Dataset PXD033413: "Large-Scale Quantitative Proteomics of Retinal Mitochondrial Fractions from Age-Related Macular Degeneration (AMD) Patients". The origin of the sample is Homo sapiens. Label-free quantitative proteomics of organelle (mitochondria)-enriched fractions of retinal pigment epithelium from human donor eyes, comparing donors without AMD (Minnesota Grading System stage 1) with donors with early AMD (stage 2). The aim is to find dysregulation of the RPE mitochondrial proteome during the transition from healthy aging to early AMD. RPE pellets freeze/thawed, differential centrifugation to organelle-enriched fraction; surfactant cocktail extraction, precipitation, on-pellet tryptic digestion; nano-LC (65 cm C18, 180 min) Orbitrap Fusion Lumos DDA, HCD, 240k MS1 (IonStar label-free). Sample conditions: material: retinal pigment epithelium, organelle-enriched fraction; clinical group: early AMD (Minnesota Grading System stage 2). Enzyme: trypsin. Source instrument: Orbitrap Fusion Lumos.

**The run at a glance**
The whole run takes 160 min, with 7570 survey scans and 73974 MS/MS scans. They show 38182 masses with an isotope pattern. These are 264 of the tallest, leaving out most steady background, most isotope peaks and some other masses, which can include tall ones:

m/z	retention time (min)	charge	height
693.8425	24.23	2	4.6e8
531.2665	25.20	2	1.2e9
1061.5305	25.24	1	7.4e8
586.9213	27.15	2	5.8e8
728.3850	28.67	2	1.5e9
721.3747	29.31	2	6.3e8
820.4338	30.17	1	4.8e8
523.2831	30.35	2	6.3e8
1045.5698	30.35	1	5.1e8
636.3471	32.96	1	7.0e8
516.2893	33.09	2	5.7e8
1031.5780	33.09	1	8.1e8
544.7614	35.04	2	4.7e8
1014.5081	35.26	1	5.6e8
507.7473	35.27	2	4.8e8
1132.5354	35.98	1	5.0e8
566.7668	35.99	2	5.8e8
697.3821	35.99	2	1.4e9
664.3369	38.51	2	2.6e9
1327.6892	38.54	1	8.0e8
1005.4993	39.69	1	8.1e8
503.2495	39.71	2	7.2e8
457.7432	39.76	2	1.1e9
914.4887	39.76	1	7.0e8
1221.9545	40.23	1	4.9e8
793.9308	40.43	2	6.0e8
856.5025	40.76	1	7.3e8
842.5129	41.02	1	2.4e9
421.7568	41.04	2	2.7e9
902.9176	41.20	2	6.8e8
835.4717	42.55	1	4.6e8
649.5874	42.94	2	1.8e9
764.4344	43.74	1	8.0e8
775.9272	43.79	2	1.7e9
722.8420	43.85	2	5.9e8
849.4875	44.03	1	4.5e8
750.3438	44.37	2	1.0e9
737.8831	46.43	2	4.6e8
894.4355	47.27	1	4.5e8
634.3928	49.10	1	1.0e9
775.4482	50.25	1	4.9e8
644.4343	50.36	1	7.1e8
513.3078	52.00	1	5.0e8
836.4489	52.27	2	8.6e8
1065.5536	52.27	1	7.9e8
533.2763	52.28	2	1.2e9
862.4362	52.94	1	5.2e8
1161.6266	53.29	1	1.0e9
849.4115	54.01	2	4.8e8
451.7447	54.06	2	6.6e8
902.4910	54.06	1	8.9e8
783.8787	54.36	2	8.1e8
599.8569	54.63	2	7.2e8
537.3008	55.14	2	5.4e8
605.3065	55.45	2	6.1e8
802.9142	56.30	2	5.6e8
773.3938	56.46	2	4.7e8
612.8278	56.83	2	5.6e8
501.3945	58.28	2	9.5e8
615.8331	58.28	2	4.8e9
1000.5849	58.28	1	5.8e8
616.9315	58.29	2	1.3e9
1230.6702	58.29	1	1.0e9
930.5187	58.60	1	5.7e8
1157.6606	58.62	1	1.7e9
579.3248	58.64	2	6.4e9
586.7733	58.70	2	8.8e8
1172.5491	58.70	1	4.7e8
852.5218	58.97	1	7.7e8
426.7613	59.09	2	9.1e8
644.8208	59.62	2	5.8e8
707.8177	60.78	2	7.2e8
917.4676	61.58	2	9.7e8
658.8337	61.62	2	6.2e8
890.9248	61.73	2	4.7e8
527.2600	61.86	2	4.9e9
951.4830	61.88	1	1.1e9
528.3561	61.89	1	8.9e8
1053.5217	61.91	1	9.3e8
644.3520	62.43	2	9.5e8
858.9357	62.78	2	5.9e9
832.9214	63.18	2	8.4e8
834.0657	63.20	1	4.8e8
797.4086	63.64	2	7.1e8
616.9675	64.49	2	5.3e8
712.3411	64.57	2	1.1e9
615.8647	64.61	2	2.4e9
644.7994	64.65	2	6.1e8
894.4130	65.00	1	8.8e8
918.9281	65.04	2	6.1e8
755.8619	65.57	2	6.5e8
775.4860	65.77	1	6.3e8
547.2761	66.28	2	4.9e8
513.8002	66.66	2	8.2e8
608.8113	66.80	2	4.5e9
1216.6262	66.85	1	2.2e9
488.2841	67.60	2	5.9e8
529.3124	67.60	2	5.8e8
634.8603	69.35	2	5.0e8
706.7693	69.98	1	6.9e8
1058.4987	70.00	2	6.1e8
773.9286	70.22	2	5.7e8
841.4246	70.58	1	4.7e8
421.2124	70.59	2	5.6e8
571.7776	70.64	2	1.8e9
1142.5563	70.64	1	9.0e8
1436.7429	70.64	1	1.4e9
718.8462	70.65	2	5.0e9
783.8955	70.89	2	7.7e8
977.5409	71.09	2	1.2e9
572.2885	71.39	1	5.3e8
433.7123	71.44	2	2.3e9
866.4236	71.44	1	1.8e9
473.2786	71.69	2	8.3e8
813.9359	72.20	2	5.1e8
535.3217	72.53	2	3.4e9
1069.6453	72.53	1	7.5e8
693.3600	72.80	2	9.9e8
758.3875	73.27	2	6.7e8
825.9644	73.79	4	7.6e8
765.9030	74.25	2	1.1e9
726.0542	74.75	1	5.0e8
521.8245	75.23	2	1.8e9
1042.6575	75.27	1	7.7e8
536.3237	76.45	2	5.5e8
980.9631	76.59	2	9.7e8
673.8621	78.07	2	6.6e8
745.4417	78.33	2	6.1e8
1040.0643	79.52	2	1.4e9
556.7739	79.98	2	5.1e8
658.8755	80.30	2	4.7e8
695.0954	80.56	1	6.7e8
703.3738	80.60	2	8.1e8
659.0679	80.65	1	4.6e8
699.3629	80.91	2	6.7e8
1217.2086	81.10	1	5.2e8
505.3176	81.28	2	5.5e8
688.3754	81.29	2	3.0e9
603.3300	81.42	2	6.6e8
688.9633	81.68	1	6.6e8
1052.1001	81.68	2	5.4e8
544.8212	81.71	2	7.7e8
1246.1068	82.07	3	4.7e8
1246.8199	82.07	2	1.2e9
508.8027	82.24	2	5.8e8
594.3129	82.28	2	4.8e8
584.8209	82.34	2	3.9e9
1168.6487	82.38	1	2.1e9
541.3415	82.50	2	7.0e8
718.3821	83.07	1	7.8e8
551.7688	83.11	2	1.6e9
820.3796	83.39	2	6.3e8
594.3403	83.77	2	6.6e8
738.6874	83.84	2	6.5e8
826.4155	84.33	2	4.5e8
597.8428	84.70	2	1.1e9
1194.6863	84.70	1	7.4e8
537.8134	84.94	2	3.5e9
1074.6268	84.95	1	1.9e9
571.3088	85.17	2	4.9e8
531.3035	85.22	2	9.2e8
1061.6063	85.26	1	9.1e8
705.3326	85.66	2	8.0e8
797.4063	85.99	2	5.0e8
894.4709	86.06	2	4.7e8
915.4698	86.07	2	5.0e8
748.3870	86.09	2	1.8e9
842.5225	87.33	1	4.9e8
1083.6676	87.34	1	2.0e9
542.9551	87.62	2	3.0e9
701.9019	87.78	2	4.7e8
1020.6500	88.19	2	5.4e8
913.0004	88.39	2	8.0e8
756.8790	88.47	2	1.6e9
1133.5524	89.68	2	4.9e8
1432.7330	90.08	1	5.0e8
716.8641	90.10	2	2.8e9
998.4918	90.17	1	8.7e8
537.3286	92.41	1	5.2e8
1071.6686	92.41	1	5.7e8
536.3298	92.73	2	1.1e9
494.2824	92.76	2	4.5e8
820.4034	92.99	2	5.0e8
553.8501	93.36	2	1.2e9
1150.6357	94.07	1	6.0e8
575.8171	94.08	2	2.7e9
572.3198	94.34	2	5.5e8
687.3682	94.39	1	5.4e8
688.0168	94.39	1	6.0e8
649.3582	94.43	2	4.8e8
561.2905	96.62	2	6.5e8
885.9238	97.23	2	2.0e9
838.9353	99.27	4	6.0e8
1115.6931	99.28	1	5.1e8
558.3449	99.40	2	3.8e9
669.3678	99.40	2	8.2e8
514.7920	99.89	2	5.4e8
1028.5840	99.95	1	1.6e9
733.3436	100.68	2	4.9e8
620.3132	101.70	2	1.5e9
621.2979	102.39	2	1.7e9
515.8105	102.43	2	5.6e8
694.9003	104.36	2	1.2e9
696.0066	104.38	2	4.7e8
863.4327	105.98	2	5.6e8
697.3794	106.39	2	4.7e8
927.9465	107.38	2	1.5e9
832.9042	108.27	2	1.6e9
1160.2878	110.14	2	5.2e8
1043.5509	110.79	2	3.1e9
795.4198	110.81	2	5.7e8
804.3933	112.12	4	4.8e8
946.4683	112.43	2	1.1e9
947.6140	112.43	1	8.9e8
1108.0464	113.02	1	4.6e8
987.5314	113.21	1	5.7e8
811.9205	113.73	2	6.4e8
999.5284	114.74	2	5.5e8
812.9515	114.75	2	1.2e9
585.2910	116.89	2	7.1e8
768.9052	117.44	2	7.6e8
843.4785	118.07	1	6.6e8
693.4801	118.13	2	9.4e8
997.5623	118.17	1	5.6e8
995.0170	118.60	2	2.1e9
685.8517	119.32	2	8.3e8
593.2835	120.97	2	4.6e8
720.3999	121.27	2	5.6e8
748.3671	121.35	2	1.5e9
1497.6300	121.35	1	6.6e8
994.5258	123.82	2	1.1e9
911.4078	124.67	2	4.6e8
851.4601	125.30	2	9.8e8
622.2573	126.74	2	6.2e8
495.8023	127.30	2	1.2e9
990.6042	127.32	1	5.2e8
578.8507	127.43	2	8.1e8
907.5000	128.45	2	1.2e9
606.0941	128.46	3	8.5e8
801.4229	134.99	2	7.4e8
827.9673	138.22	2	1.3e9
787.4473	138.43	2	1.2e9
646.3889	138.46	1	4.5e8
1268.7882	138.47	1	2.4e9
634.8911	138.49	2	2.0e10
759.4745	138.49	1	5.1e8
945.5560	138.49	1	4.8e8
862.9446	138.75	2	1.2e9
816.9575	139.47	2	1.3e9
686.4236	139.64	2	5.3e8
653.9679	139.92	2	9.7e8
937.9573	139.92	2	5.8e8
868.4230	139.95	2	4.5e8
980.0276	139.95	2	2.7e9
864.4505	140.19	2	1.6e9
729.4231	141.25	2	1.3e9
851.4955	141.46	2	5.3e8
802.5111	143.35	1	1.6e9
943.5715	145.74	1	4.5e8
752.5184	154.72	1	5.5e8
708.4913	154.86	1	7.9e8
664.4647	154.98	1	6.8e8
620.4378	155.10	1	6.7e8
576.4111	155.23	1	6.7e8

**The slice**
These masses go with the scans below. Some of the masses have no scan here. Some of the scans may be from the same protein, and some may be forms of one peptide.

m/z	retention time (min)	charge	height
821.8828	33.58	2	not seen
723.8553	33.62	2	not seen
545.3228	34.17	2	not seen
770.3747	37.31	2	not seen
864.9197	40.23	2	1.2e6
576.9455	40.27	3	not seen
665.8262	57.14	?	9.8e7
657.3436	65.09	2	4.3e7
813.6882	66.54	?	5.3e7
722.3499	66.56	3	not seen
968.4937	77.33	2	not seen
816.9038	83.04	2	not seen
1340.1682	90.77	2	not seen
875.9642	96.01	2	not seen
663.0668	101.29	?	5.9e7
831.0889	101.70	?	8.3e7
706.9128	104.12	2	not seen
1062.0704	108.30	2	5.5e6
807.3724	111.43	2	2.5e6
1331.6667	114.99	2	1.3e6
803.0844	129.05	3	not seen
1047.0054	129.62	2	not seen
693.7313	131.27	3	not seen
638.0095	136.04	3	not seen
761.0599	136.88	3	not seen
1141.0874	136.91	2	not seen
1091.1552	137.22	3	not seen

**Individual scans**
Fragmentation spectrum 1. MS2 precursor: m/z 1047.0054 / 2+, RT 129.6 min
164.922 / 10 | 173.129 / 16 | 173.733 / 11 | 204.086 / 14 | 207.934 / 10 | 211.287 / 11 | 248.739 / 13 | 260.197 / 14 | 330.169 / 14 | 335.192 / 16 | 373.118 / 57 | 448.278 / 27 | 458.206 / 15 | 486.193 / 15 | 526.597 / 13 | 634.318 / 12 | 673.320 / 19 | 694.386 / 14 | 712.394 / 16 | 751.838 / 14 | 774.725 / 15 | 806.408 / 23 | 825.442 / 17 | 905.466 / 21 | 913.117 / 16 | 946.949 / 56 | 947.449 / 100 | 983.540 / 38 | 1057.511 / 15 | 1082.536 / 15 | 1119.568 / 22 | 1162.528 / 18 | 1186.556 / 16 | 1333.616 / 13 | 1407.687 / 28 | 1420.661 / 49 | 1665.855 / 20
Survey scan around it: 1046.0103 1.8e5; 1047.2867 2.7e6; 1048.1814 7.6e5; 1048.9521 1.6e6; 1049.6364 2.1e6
Top hit: SLPC(+57.02)DIC(+57.02)KDVVTAAGDMLK (90%)
Protein: Prosaposin (PSAP, P07602)
Annotated peaks: 173.13 -> a2, 260.20 -> y2, 373.12 -> int(PC(+57.02)D), 458.21 -> b4, 634.32 -> y6, 806.41 -> y8, 905.47 -> y9, 946.95 -> y17(2+), 947.45 -> y17(2+) iso1, 1119.57 -> y11, 1407.69 -> y13

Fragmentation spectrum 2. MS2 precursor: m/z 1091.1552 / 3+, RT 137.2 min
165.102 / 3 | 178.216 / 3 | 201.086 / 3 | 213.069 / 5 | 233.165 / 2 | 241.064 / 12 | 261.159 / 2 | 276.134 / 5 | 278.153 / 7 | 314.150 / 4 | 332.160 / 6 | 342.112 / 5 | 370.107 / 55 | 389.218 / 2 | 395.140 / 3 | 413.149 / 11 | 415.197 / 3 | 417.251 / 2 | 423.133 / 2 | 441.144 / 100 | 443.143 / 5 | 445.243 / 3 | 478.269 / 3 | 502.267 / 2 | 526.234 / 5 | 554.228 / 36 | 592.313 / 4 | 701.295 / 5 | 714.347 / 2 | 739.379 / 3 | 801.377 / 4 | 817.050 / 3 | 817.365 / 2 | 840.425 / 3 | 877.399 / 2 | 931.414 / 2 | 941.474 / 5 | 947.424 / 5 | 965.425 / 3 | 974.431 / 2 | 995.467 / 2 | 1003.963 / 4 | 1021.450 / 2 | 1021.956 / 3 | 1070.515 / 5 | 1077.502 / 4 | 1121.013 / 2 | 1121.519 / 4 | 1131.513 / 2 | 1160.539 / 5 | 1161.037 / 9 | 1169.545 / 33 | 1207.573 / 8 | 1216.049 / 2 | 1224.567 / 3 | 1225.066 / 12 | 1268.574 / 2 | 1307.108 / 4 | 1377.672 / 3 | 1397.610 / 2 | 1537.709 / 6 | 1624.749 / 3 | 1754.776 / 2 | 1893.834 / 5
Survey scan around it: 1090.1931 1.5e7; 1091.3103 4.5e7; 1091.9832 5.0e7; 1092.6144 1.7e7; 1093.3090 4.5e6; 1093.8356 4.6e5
Top hit: not identified

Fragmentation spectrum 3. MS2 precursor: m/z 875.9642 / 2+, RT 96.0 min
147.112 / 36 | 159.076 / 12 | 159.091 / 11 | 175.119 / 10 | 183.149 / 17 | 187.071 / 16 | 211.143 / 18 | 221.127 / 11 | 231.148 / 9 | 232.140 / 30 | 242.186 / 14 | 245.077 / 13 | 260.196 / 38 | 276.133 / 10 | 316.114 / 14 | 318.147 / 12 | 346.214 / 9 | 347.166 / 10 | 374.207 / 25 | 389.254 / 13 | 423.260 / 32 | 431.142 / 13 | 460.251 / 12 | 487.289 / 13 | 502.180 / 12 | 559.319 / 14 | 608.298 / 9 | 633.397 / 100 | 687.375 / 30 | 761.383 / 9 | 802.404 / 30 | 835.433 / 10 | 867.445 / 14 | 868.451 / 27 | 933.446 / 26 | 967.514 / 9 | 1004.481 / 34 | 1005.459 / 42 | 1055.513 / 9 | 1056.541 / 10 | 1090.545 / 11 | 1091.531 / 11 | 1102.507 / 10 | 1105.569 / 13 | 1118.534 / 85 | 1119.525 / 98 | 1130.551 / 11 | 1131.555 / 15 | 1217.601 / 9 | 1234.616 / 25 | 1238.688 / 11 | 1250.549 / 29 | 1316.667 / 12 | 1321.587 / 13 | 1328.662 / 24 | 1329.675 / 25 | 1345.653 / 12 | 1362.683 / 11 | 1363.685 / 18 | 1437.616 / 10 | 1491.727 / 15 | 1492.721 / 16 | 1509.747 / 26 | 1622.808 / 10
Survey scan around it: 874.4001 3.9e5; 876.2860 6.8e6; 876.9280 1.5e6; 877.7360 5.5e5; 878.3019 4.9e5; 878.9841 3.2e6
Top hit: KLFQEDDEIPLYLK (99%)
Protein: Cytochrome c oxidase subunit 7A2, mitochondrial (COX7A2, P14406)
Annotated peaks: 147.11 -> y1, 183.15 -> int(IP-CO), 211.14 -> int(IP), 242.19 -> b2, 245.08 -> int(ED), 260.20 -> y2, 276.13 -> int(FQ), 374.21 -> int(PLY), 389.25 -> b3, 423.26 -> y3, 487.29 -> int(IPLY), 608.30 -> b10(2+), 633.40 -> y5, 761.38 -> b6, 867.45 -> precursor-NH3(2+), 1005.46 -> b8, 1090.55 -> a9, 1105.57 -> y9, 1118.53 -> b9, 1217.60 -> y10-NH3, 1234.62 -> y10, 1328.66 -> b11, 1329.68 -> b11 iso1, 1345.65 -> y11-NH3, 1362.68 -> y11, 1363.69 -> y11 iso1, 1491.73 -> b12, 1492.72 -> y12-NH3, 1509.75 -> y12, 1622.81 -> y13

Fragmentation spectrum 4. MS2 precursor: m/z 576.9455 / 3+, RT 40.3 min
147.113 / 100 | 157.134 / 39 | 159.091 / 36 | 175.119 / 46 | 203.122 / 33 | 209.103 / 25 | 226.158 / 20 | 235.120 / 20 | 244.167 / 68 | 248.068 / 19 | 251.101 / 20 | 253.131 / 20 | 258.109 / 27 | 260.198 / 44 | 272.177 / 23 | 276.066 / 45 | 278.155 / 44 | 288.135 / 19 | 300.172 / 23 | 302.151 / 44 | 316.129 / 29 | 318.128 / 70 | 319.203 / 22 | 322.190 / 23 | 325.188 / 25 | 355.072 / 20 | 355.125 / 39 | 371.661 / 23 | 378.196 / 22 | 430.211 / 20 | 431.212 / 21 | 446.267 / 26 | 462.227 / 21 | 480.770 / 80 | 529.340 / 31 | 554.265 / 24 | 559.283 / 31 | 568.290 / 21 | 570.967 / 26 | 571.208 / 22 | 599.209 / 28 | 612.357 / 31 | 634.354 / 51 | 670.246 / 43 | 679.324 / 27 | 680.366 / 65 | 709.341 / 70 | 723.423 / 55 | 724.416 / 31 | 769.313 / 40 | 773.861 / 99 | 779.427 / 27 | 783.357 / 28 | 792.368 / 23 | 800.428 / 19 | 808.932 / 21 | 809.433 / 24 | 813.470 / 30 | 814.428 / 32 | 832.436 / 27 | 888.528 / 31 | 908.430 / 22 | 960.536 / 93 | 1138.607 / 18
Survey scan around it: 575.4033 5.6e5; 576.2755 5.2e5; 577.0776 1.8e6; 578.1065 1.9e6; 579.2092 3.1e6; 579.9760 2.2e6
Top hit: DC(+57.02)WHAVPSQRPTFK (90%)
Protein: Fibroblast growth factor receptor 2 (FGFR2, P21802) (or a close relative)
Annotated peaks: 147.11 -> y1, 159.09 -> imm. W, 248.07 -> a2, 276.07 -> b2, 480.77 -> y8(2+), 599.21 -> b4, 634.35 -> y11(2+), 670.25 -> b5, 769.31 -> b6, 783.36 -> b13-NH3(2+), 960.54 -> y8

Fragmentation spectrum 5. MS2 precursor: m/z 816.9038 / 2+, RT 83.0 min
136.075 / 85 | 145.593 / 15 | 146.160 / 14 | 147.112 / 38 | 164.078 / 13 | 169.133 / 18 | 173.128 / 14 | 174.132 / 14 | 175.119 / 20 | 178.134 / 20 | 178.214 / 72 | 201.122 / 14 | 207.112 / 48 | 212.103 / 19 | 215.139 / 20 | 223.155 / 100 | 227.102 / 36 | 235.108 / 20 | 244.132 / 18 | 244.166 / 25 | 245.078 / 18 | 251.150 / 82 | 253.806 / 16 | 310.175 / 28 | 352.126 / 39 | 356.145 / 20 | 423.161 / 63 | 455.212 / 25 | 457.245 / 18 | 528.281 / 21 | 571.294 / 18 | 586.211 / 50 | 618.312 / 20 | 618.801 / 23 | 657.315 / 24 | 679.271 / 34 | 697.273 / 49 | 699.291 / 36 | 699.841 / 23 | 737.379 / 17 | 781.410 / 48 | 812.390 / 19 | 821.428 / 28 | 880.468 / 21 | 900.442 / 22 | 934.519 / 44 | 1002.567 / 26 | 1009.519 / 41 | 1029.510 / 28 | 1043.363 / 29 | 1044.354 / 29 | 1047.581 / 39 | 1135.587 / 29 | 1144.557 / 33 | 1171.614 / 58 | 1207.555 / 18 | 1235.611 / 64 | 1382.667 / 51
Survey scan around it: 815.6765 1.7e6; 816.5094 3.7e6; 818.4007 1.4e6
Top hit: HISC(+57.02)PLLILHAEDD (60%)
Protein: Lysophosphatidylserine lipase ABHD12 (ABHD12, Q8N2K0), if the peptide is right
Annotated peaks: 223.16 -> a2, 251.15 -> b2, 586.21 -> y5, 699.29 -> y6, 812.39 -> y7, 821.43 -> b7, 934.52 -> b8, 1047.58 -> b9, 1135.59 -> y10, 1382.67 -> y12

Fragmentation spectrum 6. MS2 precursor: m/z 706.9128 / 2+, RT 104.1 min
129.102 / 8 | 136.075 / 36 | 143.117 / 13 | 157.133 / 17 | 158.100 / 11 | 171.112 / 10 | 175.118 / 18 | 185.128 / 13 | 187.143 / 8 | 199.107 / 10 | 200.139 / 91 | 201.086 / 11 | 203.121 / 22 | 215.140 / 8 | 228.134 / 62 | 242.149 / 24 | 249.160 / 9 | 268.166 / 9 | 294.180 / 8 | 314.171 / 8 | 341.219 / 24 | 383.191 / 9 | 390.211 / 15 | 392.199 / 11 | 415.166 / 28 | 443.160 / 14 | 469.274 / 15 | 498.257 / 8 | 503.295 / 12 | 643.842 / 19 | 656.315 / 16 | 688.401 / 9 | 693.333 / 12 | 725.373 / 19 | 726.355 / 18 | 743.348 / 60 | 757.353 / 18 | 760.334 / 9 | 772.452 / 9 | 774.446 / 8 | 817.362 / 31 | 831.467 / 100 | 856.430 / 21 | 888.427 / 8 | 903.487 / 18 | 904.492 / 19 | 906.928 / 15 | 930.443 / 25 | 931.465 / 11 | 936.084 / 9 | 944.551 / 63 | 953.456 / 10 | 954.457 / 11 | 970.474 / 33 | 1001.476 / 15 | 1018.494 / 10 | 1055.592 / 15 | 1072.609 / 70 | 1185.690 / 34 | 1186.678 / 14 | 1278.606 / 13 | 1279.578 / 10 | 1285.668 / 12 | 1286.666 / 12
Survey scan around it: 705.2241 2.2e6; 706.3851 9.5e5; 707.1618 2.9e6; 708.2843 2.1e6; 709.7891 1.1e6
Top hit: NIIQLGGTIIGSAR (99%)
Protein: ATP-dependent 6-phosphofructokinase, liver type (PFKL, P17858)
Annotated peaks: 143.12 -> int(LG-CO), 171.11 -> int(LG), 175.12 -> y1, 187.14 -> int(TI-CO), 200.14 -> a2, 215.14 -> int(TI), 228.13 -> b2, 242.15 -> int(IQ), 341.22 -> b3, 390.21 -> y4, 469.27 -> b4, 503.30 -> y5, 774.45 -> y8, 831.47 -> y9, 944.55 -> y10, 1055.59 -> y11-NH3, 1072.61 -> y11, 1185.69 -> y12

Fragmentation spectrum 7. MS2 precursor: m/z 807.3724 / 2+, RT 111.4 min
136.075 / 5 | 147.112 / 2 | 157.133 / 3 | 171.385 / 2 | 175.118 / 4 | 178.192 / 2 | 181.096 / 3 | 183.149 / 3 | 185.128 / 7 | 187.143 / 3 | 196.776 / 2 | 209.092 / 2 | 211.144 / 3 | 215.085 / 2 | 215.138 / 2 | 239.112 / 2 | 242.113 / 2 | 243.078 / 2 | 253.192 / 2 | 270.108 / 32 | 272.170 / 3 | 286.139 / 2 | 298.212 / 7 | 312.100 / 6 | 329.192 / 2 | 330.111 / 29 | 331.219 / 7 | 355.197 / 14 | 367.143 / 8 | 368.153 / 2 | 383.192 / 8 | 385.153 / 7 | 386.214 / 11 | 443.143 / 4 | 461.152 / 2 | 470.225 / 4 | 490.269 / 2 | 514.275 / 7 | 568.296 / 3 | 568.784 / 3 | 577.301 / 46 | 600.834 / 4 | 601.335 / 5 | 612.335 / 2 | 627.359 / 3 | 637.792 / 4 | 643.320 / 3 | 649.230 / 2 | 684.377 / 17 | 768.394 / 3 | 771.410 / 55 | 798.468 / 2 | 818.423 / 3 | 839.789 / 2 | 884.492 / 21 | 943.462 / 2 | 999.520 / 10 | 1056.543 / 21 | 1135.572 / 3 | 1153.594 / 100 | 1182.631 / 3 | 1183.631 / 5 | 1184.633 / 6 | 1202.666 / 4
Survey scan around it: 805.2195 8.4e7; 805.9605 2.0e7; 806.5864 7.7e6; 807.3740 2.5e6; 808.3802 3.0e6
Top hit: C(+39.99)VSMPGDISGLQGGPR (75%)
Protein: Patatin-like phospholipase domain-containing protein 6 (PNPLA6, Q8IY17), if the peptide is right
Annotated peaks: 175.12 -> y1, 215.09 -> a2, 243.08 -> b2, 270.11 -> int(PGD), 272.17 -> y2, 286.14 -> int(GDI), 312.10 -> b3-H2O, 329.19 -> y3, 330.11 -> b3, 383.19 -> int(PGDI), 386.21 -> y4, 443.14 -> b4-H2O, 461.15 -> b4, 470.23 -> int(PGDIS), 514.28 -> y5, 568.30 -> y12-H2O(2+), 568.78 -> y12-NH3(2+), 577.30 -> y12(2+), 627.36 -> y6, 684.38 -> y7, 771.41 -> y8, 884.49 -> y9, 999.52 -> y10, 1056.54 -> y11, 1153.59 -> y12

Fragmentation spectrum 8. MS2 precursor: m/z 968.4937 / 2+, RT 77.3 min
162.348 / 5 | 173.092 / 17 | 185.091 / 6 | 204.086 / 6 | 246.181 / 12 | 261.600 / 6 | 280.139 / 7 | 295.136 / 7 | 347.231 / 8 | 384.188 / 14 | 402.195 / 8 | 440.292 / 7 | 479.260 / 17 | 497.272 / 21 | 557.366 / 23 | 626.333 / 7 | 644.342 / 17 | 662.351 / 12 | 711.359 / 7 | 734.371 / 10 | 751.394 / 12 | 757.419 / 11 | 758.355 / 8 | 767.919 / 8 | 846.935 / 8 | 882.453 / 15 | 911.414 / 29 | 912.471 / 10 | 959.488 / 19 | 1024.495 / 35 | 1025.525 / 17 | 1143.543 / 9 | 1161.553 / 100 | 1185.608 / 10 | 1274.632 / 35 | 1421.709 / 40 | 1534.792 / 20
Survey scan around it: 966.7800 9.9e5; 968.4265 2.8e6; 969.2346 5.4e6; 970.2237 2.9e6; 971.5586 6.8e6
Top hit: TAAGTLFIHLC(+57.02)SESTTVK (99%)
Protein: ATP synthase mitochondrial F1 complex assembly factor 2 (ATPAF2, Q8N5M1)
Annotated peaks: 173.09 -> b2, 246.18 -> y2, 347.23 -> y3, 384.19 -> b5-H2O, 402.20 -> b5, 497.27 -> b6-H2O, 644.34 -> b7-H2O, 662.35 -> b7, 711.36 -> y12(2+), 757.42 -> b8-H2O, 846.94 -> y15(2+), 882.45 -> y16(2+), 911.41 -> y8, 959.49 -> precursor-H2O(2+), 1024.50 -> y9, 1143.54 -> y10-H2O, 1161.55 -> y10, 1185.61 -> b11, 1274.63 -> y11, 1421.71 -> y12, 1534.79 -> y13

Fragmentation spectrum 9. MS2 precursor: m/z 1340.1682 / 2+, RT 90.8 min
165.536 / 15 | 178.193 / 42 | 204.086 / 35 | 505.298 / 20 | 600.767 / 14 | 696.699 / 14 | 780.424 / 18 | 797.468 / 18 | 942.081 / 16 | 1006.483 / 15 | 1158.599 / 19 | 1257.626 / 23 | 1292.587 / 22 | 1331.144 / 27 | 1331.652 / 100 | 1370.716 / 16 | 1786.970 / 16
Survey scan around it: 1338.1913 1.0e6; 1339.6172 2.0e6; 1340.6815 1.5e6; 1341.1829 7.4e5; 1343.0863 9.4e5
Top hit: QVMNTHFNSLHIVNTYGAFGSITK (60%)
Protein: Lipase maturation factor 1 (LMF1, Q96S06), if the peptide is right
Annotated peaks: 505.30 -> y5, 780.42 -> y8, 1158.60 -> y11, 1257.63 -> y12, 1292.59 -> b11-NH3, 1331.14 -> precursor-H2O(2+), 1331.65 -> precursor-NH3(2+), 1370.72 -> y13

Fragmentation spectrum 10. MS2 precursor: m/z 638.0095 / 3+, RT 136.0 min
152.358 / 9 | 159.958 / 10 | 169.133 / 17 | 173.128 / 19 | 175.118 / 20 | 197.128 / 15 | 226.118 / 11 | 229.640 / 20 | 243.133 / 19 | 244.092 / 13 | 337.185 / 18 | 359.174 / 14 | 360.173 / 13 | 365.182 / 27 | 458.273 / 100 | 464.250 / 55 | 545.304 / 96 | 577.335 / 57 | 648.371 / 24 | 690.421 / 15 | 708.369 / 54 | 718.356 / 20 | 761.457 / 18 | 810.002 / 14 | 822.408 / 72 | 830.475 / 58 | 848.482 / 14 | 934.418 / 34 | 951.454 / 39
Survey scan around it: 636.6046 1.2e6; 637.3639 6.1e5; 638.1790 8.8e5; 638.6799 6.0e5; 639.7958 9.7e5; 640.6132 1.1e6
Top hit: LPN(-17.03)GLVIASLENYSPVSR (70%)
Protein: Cytochrome b-c1 complex subunit 2, mitochondrial (UQCRC2, P22695), if the peptide is right
Annotated peaks: 169.13 -> int(PV-CO), 175.12 -> y1, 197.13 -> int(PV), 229.64 -> y4(2+), 243.13 -> int(LE), 244.09 -> int(EN), 337.19 -> a4, 365.18 -> b4, 458.27 -> y4, 464.25 -> int(PN(-17.03)GLV), 545.30 -> y5, 577.34 -> b6, 690.42 -> b7, 708.37 -> y6, 761.46 -> b8, 822.41 -> y7, 830.48 -> b9-H2O, 848.48 -> b9, 934.42 -> y8-NH3, 951.45 -> y8

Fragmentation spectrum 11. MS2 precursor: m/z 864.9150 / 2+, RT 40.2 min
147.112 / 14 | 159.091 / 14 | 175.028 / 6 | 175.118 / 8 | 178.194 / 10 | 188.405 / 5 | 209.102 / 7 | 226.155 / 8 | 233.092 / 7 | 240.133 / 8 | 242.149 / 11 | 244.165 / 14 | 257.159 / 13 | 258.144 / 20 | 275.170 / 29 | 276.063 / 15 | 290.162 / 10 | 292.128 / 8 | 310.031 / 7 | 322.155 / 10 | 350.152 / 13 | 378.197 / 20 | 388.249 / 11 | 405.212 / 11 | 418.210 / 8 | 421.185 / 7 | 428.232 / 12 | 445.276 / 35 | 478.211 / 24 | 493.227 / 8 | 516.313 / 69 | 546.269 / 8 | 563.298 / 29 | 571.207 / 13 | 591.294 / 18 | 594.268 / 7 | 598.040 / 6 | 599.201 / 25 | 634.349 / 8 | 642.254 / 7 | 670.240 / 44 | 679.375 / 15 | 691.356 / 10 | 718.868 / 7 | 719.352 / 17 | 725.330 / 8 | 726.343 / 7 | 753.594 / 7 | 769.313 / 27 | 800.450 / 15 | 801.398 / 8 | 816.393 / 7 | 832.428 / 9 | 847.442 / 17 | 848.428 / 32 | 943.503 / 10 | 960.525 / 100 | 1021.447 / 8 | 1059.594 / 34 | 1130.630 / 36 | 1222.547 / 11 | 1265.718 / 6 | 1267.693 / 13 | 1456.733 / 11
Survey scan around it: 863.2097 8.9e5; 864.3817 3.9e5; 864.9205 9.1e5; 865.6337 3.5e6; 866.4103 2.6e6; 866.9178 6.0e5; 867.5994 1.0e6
The same neutral mass as scan 4, in a different charge state and at about the same time. The peaks in common include that scan's b2, b4, b5, b6, y1, y8 and y11(2+).
Top hit: DC(+57.02)WHAVPSQRPTFK (90%)
Protein: Fibroblast growth factor receptor 2 (FGFR2, P21802) (or a close relative)
Annotated peaks: 147.11 -> y1, 159.09 -> imm. W, 276.06 -> b2, 571.21 -> a4, 599.20 -> b4, 634.35 -> y11(2+), 670.24 -> b5, 718.87 -> y12-NH3(2+), 769.31 -> b6, 943.50 -> y8-NH3, 960.53 -> y8, 1059.59 -> y9, 1130.63 -> y10, 1267.69 -> y11

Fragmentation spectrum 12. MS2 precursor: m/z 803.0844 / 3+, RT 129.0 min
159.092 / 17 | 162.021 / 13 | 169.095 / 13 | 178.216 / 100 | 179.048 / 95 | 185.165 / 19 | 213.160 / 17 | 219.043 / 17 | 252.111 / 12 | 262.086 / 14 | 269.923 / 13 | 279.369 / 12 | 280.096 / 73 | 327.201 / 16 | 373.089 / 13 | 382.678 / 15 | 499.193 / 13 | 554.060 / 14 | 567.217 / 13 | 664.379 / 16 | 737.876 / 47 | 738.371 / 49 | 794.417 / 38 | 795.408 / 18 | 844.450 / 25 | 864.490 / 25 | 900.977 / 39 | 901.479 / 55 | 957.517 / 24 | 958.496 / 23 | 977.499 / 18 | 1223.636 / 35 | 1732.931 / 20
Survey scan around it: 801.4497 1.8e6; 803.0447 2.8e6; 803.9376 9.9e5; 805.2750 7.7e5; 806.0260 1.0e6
Top hit: VLISNHVTPFDHNIVNLLTTC(+57.02) (99%)
Protein: Lipid droplet-regulating VLDL assembly factor AUP1 (AUP1, Q9Y679)
Annotated peaks: 179.05 -> y1, 185.17 -> a2, 213.16 -> b2, 252.11 -> int(NH), 262.09 -> y2-H2O, 280.10 -> y2, 327.20 -> int(NIV), 664.38 -> b6, 737.88 -> b13(2+), 794.42 -> b14(2+), 864.49 -> b8, 900.98 -> b16(2+), 901.48 -> b16(2+) iso1, 957.52 -> b17(2+), 1223.64 -> b11

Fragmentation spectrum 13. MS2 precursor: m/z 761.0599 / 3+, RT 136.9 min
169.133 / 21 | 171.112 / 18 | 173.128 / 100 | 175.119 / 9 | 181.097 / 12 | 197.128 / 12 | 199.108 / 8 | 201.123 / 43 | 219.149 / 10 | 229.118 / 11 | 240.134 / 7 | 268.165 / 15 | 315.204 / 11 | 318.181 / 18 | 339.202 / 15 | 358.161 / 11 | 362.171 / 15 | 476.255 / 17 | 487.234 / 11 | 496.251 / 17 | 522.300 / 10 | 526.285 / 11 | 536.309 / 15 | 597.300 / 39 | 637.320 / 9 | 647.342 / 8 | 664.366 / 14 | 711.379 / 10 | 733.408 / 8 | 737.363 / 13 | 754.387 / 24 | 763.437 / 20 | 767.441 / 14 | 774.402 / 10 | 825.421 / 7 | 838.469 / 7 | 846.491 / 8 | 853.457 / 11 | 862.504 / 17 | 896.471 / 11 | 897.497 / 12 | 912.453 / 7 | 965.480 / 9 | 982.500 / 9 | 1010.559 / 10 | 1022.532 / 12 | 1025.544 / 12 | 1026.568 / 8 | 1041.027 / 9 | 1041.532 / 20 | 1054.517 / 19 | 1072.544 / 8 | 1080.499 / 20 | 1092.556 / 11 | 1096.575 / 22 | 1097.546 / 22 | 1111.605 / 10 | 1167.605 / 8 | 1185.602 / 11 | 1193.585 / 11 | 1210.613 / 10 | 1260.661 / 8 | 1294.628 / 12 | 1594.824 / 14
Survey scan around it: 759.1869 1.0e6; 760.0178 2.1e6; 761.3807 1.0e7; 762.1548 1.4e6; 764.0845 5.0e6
Top hit: SLSVYHPQLAYC(+57.02)VVQFLEK (99%)
Protein: Serine/threonine-protein phosphatase 2A 56 kDa regulatory subunit delta isoform (PPP2R5D, Q14738) (or a close relative)
Annotated peaks: 173.13 -> a2, 201.12 -> b2, 339.20 -> int(PQL), 487.23 -> int(C(+57.02)VVQ), 536.31 -> y4, 647.34 -> y5-NH3, 664.37 -> y5, 763.44 -> y6, 862.50 -> y7, 912.45 -> b8, 1022.53 -> y8, 1025.54 -> b9, 1041.03 -> y17(2+), 1041.53 -> y17(2+) iso1, 1096.58 -> b10, 1185.60 -> y9, 1594.82 -> y13

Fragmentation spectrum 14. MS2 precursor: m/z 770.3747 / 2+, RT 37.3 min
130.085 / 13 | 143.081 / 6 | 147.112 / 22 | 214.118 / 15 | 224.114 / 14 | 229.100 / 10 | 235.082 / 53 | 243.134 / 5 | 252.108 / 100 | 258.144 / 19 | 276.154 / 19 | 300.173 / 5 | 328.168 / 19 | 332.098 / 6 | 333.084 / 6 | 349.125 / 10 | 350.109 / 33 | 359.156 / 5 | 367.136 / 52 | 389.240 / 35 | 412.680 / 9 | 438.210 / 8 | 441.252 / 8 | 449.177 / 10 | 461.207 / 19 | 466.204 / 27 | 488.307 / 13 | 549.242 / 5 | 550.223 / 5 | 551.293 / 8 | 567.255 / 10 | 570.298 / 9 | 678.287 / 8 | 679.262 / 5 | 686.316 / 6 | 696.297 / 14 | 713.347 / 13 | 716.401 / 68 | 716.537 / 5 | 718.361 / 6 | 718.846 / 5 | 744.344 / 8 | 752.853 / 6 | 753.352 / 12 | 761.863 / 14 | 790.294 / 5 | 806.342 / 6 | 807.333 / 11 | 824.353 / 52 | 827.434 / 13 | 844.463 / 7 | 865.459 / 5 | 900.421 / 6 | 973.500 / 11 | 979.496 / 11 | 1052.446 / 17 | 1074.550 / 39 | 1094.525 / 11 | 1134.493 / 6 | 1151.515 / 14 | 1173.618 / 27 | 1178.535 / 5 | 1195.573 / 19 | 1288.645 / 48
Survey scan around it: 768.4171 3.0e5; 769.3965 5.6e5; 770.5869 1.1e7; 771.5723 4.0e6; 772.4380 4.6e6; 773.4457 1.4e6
Top hit: NHDVTEQPMVLEK (99%)
Protein: Arylsulfatase D (ARSD, P51689)
Annotated peaks: 130.09 -> y1-NH3, 147.11 -> y1, 224.11 -> a2, 229.10 -> int(PM), 235.08 -> b2-NH3, 243.13 -> int(LE), 252.11 -> b2, 258.14 -> y2-H2O, 276.15 -> y2, 328.17 -> int(PMV), 349.13 -> b3-H2O, 350.11 -> b3-NH3, 359.16 -> int(TEQ), 367.14 -> b3, 389.24 -> y3, 412.68 -> b7(2+), 438.21 -> a4, 441.25 -> int(PMVL), 449.18 -> b4-NH3, 461.21 -> b8(2+), 466.20 -> b4, 488.31 -> y4, 549.24 -> b5-H2O, 550.22 -> b5-NH3, 567.26 -> b5, 570.30 -> int(PMVLE), 678.29 -> b6-H2O, 679.26 -> b6-NH3, 696.30 -> b6, 716.40 -> y6, 761.86 -> precursor-NH3(2+), 806.34 -> b7-H2O, 807.33 -> b7-NH3, 824.35 -> b7, 827.43 -> y7-NH3, 844.46 -> y7, 973.50 -> y8, 1052.45 -> b9, 1074.55 -> y9, 1134.49 -> b10-NH3, 1151.52 -> b10, 1173.62 -> y10, 1288.65 -> y11

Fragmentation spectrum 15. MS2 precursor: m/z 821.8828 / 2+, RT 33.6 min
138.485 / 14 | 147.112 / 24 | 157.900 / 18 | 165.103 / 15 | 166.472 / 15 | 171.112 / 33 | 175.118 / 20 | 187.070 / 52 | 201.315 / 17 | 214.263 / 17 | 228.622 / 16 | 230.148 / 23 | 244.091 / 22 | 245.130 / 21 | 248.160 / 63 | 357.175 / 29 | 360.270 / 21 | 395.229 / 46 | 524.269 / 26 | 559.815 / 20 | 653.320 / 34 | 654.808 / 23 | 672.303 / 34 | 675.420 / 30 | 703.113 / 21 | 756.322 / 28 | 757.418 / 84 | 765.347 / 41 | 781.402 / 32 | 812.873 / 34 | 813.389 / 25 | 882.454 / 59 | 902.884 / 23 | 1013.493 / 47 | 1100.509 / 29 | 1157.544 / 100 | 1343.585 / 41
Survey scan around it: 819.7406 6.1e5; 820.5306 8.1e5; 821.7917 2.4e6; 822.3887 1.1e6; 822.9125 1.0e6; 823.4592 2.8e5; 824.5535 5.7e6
Top hit: LGEGEGSMTKEEFTK (99%)
Protein: Sorting nexin-6 (SNX6, Q9UNH7)
Annotated peaks: 147.11 -> y1, 171.11 -> b2, 187.07 -> int(GE), 230.15 -> y2-H2O, 244.09 -> int(GEG), 248.16 -> y2, 357.18 -> b4, 395.23 -> y3, 524.27 -> y4, 653.32 -> y5, 672.30 -> y12(2+), 765.35 -> y14(2+), 781.40 -> y6, 812.87 -> precursor-H2O(2+), 882.45 -> y7, 1013.49 -> y8, 1100.51 -> y9, 1157.54 -> y10

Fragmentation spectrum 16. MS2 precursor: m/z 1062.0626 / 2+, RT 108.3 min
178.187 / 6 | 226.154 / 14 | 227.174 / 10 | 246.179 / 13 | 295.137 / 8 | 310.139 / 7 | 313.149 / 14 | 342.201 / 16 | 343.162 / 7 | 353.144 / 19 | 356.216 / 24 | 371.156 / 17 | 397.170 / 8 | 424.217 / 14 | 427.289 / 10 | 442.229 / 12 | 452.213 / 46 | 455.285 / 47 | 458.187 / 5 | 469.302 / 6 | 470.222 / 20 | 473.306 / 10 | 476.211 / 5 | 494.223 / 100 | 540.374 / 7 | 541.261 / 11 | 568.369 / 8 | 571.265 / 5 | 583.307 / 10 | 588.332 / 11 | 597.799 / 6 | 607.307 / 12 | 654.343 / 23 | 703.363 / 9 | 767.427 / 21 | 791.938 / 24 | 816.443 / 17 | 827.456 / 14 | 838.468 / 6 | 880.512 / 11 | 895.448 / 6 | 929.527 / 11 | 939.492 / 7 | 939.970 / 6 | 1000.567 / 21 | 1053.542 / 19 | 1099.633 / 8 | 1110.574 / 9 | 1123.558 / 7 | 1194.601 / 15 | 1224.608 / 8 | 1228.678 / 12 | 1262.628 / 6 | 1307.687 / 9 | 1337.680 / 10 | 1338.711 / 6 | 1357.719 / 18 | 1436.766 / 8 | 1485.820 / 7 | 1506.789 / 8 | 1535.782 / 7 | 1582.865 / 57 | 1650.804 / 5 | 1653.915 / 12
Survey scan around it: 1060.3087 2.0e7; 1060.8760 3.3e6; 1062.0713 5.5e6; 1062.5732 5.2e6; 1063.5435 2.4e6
Top hit: (-17.03)-QTASVAPKEEVAILDDNLVK (99%)
Protein: Sodium/iodide cotransporter (SLC5A5, Q92911)
Annotated peaks: 226.15 -> int(PK), 227.17 -> int(IL), 246.18 -> y2, 342.20 -> int(ILD), 343.16 -> a4, 353.14 -> b4-H2O, 371.16 -> b4, 442.23 -> a5, 452.21 -> b5-H2O, 458.19 -> int(LDDN), 470.22 -> b5, 473.31 -> y4, 541.26 -> b6, 583.31 -> int(PKEEV), 588.33 -> y5, 597.80 -> b12(2+), 654.34 -> b13(2+), 703.36 -> y6, 791.94 -> y14(2+), 816.44 -> y7, 827.46 -> y15(2+), 895.45 -> b9, 929.53 -> y8, 1000.57 -> y9, 1053.54 -> precursor-NH3(2+), 1099.63 -> y10, 1123.56 -> b11, 1194.60 -> b12, 1228.68 -> y11, 1307.69 -> b13, 1357.72 -> y12, 1485.82 -> y13, 1535.78 -> b15, 1582.87 -> y14, 1650.80 -> b16, 1653.92 -> y15

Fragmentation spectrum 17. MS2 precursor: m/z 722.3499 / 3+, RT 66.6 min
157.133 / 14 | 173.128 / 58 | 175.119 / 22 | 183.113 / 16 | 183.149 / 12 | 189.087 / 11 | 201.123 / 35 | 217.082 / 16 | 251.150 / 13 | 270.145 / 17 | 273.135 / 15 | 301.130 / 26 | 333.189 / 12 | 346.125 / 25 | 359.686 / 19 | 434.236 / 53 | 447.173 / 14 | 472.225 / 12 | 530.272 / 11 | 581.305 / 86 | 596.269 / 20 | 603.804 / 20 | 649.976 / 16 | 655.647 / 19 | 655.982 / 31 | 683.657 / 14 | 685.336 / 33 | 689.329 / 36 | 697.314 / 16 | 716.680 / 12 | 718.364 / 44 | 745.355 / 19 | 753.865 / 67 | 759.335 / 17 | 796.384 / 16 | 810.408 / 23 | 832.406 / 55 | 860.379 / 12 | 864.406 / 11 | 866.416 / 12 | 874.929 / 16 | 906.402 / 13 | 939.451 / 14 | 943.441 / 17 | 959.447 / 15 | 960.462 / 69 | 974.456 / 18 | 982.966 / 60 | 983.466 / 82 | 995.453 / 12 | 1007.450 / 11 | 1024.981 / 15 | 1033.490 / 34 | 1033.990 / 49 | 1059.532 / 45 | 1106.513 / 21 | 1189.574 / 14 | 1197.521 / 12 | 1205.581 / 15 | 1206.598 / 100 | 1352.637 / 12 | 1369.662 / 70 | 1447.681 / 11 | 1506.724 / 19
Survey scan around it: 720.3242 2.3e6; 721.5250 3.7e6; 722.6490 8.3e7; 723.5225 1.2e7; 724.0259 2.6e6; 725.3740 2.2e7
Top hit: VTSEELHYFVQNHFTSAR (99%)
Protein: Cytochrome b-c1 complex subunit 2, mitochondrial (UQCRC2, P22695)
Annotated peaks: 173.13 -> a2, 175.12 -> y1, 183.11 -> b2-H2O, 189.09 -> int(TS), 201.12 -> b2, 217.08 -> int(SE), 251.15 -> int(LH), 270.15 -> b3-H2O, 273.14 -> int(HY-CO), 301.13 -> int(HY), 333.19 -> y3, 346.13 -> int(SEE), 359.69 -> y6(2+), 434.24 -> y4, 447.17 -> int(TSEE), 472.23 -> y8-NH3(2+), 530.27 -> y9(2+), 581.31 -> y5, 603.80 -> y10(2+), 655.65 -> y16(3+), 655.98 -> y16(3+) iso1, 685.34 -> y11(2+), 689.33 -> y17(3+), 716.68 -> precursor-NH3(3+), 718.36 -> y6, 745.36 -> y12-NH3(2+), 753.87 -> y12(2+), 796.38 -> b7, 810.41 -> y13(2+), 832.41 -> y7, 866.42 -> b14(2+), 874.93 -> y14(2+), 939.45 -> y15(2+), 943.44 -> y8-NH3, 959.45 -> b8, 960.46 -> y8, 974.46 -> y16-NH3(2+), 982.97 -> y16(2+), 983.47 -> y16(2+) iso1, 1024.98 -> y17-NH3(2+), 1033.49 -> y17(2+), 1033.99 -> y17(2+) iso1, 1059.53 -> y9, 1106.51 -> b9, 1189.57 -> y10-NH3, 1205.58 -> b10, 1206.60 -> y10, 1352.64 -> y11-NH3, 1369.66 -> y11, 1447.68 -> b12, 1506.72 -> y12

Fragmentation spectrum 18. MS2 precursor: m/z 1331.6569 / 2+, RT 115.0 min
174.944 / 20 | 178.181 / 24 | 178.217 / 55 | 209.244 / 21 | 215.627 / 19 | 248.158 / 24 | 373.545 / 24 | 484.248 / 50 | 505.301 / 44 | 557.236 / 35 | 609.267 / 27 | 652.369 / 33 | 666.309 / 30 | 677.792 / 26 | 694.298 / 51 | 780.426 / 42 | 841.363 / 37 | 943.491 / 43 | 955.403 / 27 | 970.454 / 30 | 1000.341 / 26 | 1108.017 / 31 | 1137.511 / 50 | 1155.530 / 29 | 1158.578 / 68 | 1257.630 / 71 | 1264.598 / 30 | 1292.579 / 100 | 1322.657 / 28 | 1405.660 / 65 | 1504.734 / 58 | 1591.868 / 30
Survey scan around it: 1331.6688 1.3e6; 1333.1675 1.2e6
Top hit: (-17.03)-QVMNTHFNSLHIVNTYGAFGSITK (99%)
Protein: Lipase maturation factor 1 (LMF1, Q96S06)
Annotated peaks: 248.16 -> y2, 505.30 -> y5, 557.24 -> b5, 652.37 -> y6, 694.30 -> b6, 780.43 -> y8, 841.36 -> b7, 943.49 -> y9, 955.40 -> b8, 970.45 -> b17(2+), 1108.02 -> b20(2+), 1137.51 -> b10-H2O, 1155.53 -> b10, 1158.58 -> y11, 1257.63 -> y12, 1292.58 -> b11, 1322.66 -> precursor-H2O(2+), 1405.66 -> b12, 1504.73 -> b13

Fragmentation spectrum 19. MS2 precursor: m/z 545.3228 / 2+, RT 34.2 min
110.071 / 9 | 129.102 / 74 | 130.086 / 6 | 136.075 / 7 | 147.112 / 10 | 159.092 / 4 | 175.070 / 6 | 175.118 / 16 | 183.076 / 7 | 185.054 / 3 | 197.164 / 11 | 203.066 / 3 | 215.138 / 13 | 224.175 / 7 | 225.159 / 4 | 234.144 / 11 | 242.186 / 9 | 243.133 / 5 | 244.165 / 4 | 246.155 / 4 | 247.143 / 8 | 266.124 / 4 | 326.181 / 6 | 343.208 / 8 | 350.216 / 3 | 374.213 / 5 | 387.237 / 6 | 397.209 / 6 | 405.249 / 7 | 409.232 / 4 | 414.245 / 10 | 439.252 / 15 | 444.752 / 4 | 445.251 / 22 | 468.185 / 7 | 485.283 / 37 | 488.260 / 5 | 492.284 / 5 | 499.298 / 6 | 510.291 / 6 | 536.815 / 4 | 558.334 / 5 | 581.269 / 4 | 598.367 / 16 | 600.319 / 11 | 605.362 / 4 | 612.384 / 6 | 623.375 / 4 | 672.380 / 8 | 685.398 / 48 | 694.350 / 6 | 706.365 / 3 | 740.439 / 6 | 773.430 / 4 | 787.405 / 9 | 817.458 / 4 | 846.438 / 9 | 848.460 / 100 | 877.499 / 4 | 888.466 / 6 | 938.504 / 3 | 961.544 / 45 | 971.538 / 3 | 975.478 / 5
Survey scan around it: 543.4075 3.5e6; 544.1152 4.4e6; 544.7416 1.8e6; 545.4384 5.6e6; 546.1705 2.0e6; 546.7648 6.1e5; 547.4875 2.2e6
Top hit: KLYSIAAPAR (99%)
Protein: Lysophosphatidylserine lipase ABHD12 (ABHD12, Q8N2K0)
Annotated peaks: 136.08 -> imm. Y, 175.12 -> y1, 224.18 -> b2-H2O, 225.16 -> b2-NH3, 242.19 -> b2, 246.16 -> y2, 326.18 -> y3-NH3, 343.21 -> y3, 387.24 -> b3-H2O, 405.25 -> b3, 414.25 -> y4, 485.28 -> y5, 492.28 -> b4, 536.82 -> precursor-NH3(2+), 598.37 -> y6, 605.36 -> b5, 685.40 -> y7, 848.46 -> y8, 961.54 -> y9

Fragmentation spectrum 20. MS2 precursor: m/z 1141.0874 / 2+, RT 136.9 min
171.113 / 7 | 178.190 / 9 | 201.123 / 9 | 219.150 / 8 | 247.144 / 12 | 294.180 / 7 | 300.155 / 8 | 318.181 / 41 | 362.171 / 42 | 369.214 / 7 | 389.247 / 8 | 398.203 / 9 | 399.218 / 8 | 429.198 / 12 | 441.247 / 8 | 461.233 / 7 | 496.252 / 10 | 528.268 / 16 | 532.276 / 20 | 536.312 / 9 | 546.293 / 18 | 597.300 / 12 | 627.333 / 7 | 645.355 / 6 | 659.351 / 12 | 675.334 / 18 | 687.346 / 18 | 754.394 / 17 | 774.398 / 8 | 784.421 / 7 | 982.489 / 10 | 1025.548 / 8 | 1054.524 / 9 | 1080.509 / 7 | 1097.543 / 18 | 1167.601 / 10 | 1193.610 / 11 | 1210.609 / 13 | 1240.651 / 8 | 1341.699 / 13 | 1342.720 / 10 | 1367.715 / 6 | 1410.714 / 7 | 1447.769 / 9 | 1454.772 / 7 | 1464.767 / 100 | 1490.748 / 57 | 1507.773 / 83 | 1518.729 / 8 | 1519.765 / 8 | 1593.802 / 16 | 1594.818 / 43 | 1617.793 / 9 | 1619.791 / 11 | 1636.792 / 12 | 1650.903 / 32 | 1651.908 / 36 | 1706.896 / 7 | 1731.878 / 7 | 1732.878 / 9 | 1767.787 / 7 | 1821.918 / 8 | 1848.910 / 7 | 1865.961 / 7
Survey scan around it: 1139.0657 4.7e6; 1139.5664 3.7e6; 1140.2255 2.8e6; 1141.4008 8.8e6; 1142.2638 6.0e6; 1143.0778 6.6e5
The same neutral mass as scan 13, at another charge and at about the same time. The peaks in common include that scan's b2, b9, y4 and y13.
Top hit: SLSVYHPQLAYC(+57.02)VVQFLEK (75%)
Protein: Serine/threonine-protein phosphatase 2A 56 kDa regulatory subunit delta isoform (PPP2R5D, Q14738) (or a close relative), if the peptide is right
Annotated peaks: 201.12 -> b2, 369.21 -> b4-H2O, 532.28 -> b5-H2O, 536.31 -> y4, 659.35 -> a6, 687.35 -> b6, 1025.55 -> b9, 1167.60 -> y9-H2O, 1490.75 -> a13, 1518.73 -> b13, 1594.82 -> y13, 1617.79 -> b14, 1731.88 -> y14, 1732.88 -> y14 iso1

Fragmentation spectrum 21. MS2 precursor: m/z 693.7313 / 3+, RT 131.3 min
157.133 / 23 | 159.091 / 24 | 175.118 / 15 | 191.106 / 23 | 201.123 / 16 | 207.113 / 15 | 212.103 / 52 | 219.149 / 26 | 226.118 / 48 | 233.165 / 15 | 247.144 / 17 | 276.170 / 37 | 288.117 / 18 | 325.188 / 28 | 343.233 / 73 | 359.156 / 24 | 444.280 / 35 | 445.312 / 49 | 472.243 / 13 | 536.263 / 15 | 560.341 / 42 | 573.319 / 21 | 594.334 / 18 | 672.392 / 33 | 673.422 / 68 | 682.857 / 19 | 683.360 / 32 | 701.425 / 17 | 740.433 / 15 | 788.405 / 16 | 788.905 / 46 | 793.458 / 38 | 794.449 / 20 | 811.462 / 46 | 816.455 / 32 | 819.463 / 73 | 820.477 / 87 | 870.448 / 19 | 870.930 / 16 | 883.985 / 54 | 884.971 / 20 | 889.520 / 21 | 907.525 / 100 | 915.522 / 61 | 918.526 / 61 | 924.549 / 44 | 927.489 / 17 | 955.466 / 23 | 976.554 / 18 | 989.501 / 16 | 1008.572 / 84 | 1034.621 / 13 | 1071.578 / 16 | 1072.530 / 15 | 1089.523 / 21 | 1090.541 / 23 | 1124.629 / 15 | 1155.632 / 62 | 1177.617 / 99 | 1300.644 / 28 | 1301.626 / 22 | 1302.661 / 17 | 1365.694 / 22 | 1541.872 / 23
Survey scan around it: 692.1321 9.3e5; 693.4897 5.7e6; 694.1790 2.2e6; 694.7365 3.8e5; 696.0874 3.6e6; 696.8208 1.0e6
Top hit: ALKPQVSSIFTSFLDGLKK (99%)
Protein: Alkyldihydroxyacetonephosphate synthase, peroxisomal (AGPS, O00116)
Annotated peaks: 157.13 -> a2, 325.19 -> int(PQV), 445.31 -> y4, 560.34 -> y5, 673.42 -> y6, 793.46 -> b8-H2O, 794.45 -> b8-NH3, 811.46 -> b8, 820.48 -> y7, 883.99 -> y16(2+), 889.52 -> y8-H2O, 907.53 -> y8, 924.55 -> b9, 1008.57 -> y9, 1155.63 -> y10, 1541.87 -> y14

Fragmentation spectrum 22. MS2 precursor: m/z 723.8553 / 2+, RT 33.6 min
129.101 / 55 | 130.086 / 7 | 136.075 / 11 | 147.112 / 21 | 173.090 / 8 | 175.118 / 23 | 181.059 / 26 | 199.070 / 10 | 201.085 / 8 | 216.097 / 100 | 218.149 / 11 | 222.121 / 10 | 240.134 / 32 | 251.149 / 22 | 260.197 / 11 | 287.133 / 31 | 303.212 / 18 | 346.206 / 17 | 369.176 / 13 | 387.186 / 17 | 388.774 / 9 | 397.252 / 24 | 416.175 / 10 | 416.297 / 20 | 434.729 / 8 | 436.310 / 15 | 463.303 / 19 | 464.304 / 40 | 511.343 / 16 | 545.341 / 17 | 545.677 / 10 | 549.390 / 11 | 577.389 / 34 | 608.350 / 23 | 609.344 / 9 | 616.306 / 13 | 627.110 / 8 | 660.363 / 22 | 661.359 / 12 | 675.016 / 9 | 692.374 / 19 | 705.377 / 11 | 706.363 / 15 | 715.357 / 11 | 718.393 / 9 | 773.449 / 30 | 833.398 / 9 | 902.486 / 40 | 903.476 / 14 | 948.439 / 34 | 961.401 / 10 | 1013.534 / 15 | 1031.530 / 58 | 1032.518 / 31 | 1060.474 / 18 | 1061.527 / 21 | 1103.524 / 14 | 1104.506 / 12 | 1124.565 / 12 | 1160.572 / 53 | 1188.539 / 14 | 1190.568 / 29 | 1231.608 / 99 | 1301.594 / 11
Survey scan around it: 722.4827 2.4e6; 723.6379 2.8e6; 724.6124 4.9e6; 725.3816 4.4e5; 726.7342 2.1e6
Top hit: SQAEEEIDEIRK (99%)
Protein: FK506-binding protein 15 (FKBP15, Q5T1M5)
Annotated peaks: 129.10 -> y1-H2O, 130.09 -> y1-NH3, 147.11 -> y1, 173.09 -> int(AE-CO), 199.07 -> b2-NH3, 201.09 -> int(AE), 216.10 -> b2, 287.13 -> b3, 303.21 -> y2, 416.18 -> b4, 416.30 -> y3, 545.34 -> y4, 616.31 -> y10(2+), 660.36 -> y5, 773.45 -> y6, 902.49 -> y7, 1031.53 -> y8, 1160.57 -> y9, 1231.61 -> y10

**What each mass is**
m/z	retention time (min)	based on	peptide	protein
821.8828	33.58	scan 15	LGEGEGSMTKEEFTK	SNX6
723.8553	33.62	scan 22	SQAEEEIDEIRK	FKBP15
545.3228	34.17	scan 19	KLYSIAAPAR	ABHD12
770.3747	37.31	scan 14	NHDVTEQPMVLEK	ARSD
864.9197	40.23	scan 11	DC(+57.02)WHAVPSQRPTFK	FGFR2 (or a close relative)
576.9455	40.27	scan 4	DC(+57.02)WHAVPSQRPTFK	FGFR2 (or a close relative)
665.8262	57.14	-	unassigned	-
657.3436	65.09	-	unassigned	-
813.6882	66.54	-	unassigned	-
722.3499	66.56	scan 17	VTSEELHYFVQNHFTSAR	UQCRC2
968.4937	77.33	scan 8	TAAGTLFIHLC(+57.02)SESTTVK	ATPAF2
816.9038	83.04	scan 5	HISC(+57.02)PLLILHAEDD (uncertain)	ABHD12, if the peptide is right
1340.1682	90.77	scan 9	QVMNTHFNSLHIVNTYGAFGSITK (uncertain)	LMF1, if the peptide is right
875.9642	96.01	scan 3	KLFQEDDEIPLYLK	COX7A2
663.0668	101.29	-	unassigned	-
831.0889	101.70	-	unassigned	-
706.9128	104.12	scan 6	NIIQLGGTIIGSAR	PFKL
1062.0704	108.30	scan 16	(-17.03)-QTASVAPKEEVAILDDNLVK	SLC5A5
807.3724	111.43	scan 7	C(+39.99)VSMPGDISGLQGGPR (uncertain)	PNPLA6, if the peptide is right
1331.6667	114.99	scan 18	(-17.03)-QVMNTHFNSLHIVNTYGAFGSITK	LMF1
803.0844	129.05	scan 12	VLISNHVTPFDHNIVNLLTTC(+57.02)	AUP1
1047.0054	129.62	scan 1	SLPC(+57.02)DIC(+57.02)KDVVTAAGDMLK	PSAP
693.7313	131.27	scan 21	ALKPQVSSIFTSFLDGLKK	AGPS
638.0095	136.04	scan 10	LPN(-17.03)GLVIASLENYSPVSR (uncertain)	UQCRC2, if the peptide is right
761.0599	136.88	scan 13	SLSVYHPQLAYC(+57.02)VVQFLEK	PPP2R5D (or a close relative)
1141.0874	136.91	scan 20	SLSVYHPQLAYC(+57.02)VVQFLEK (uncertain)	PPP2R5D (or a close relative), if the peptide is right
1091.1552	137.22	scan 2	unassigned	-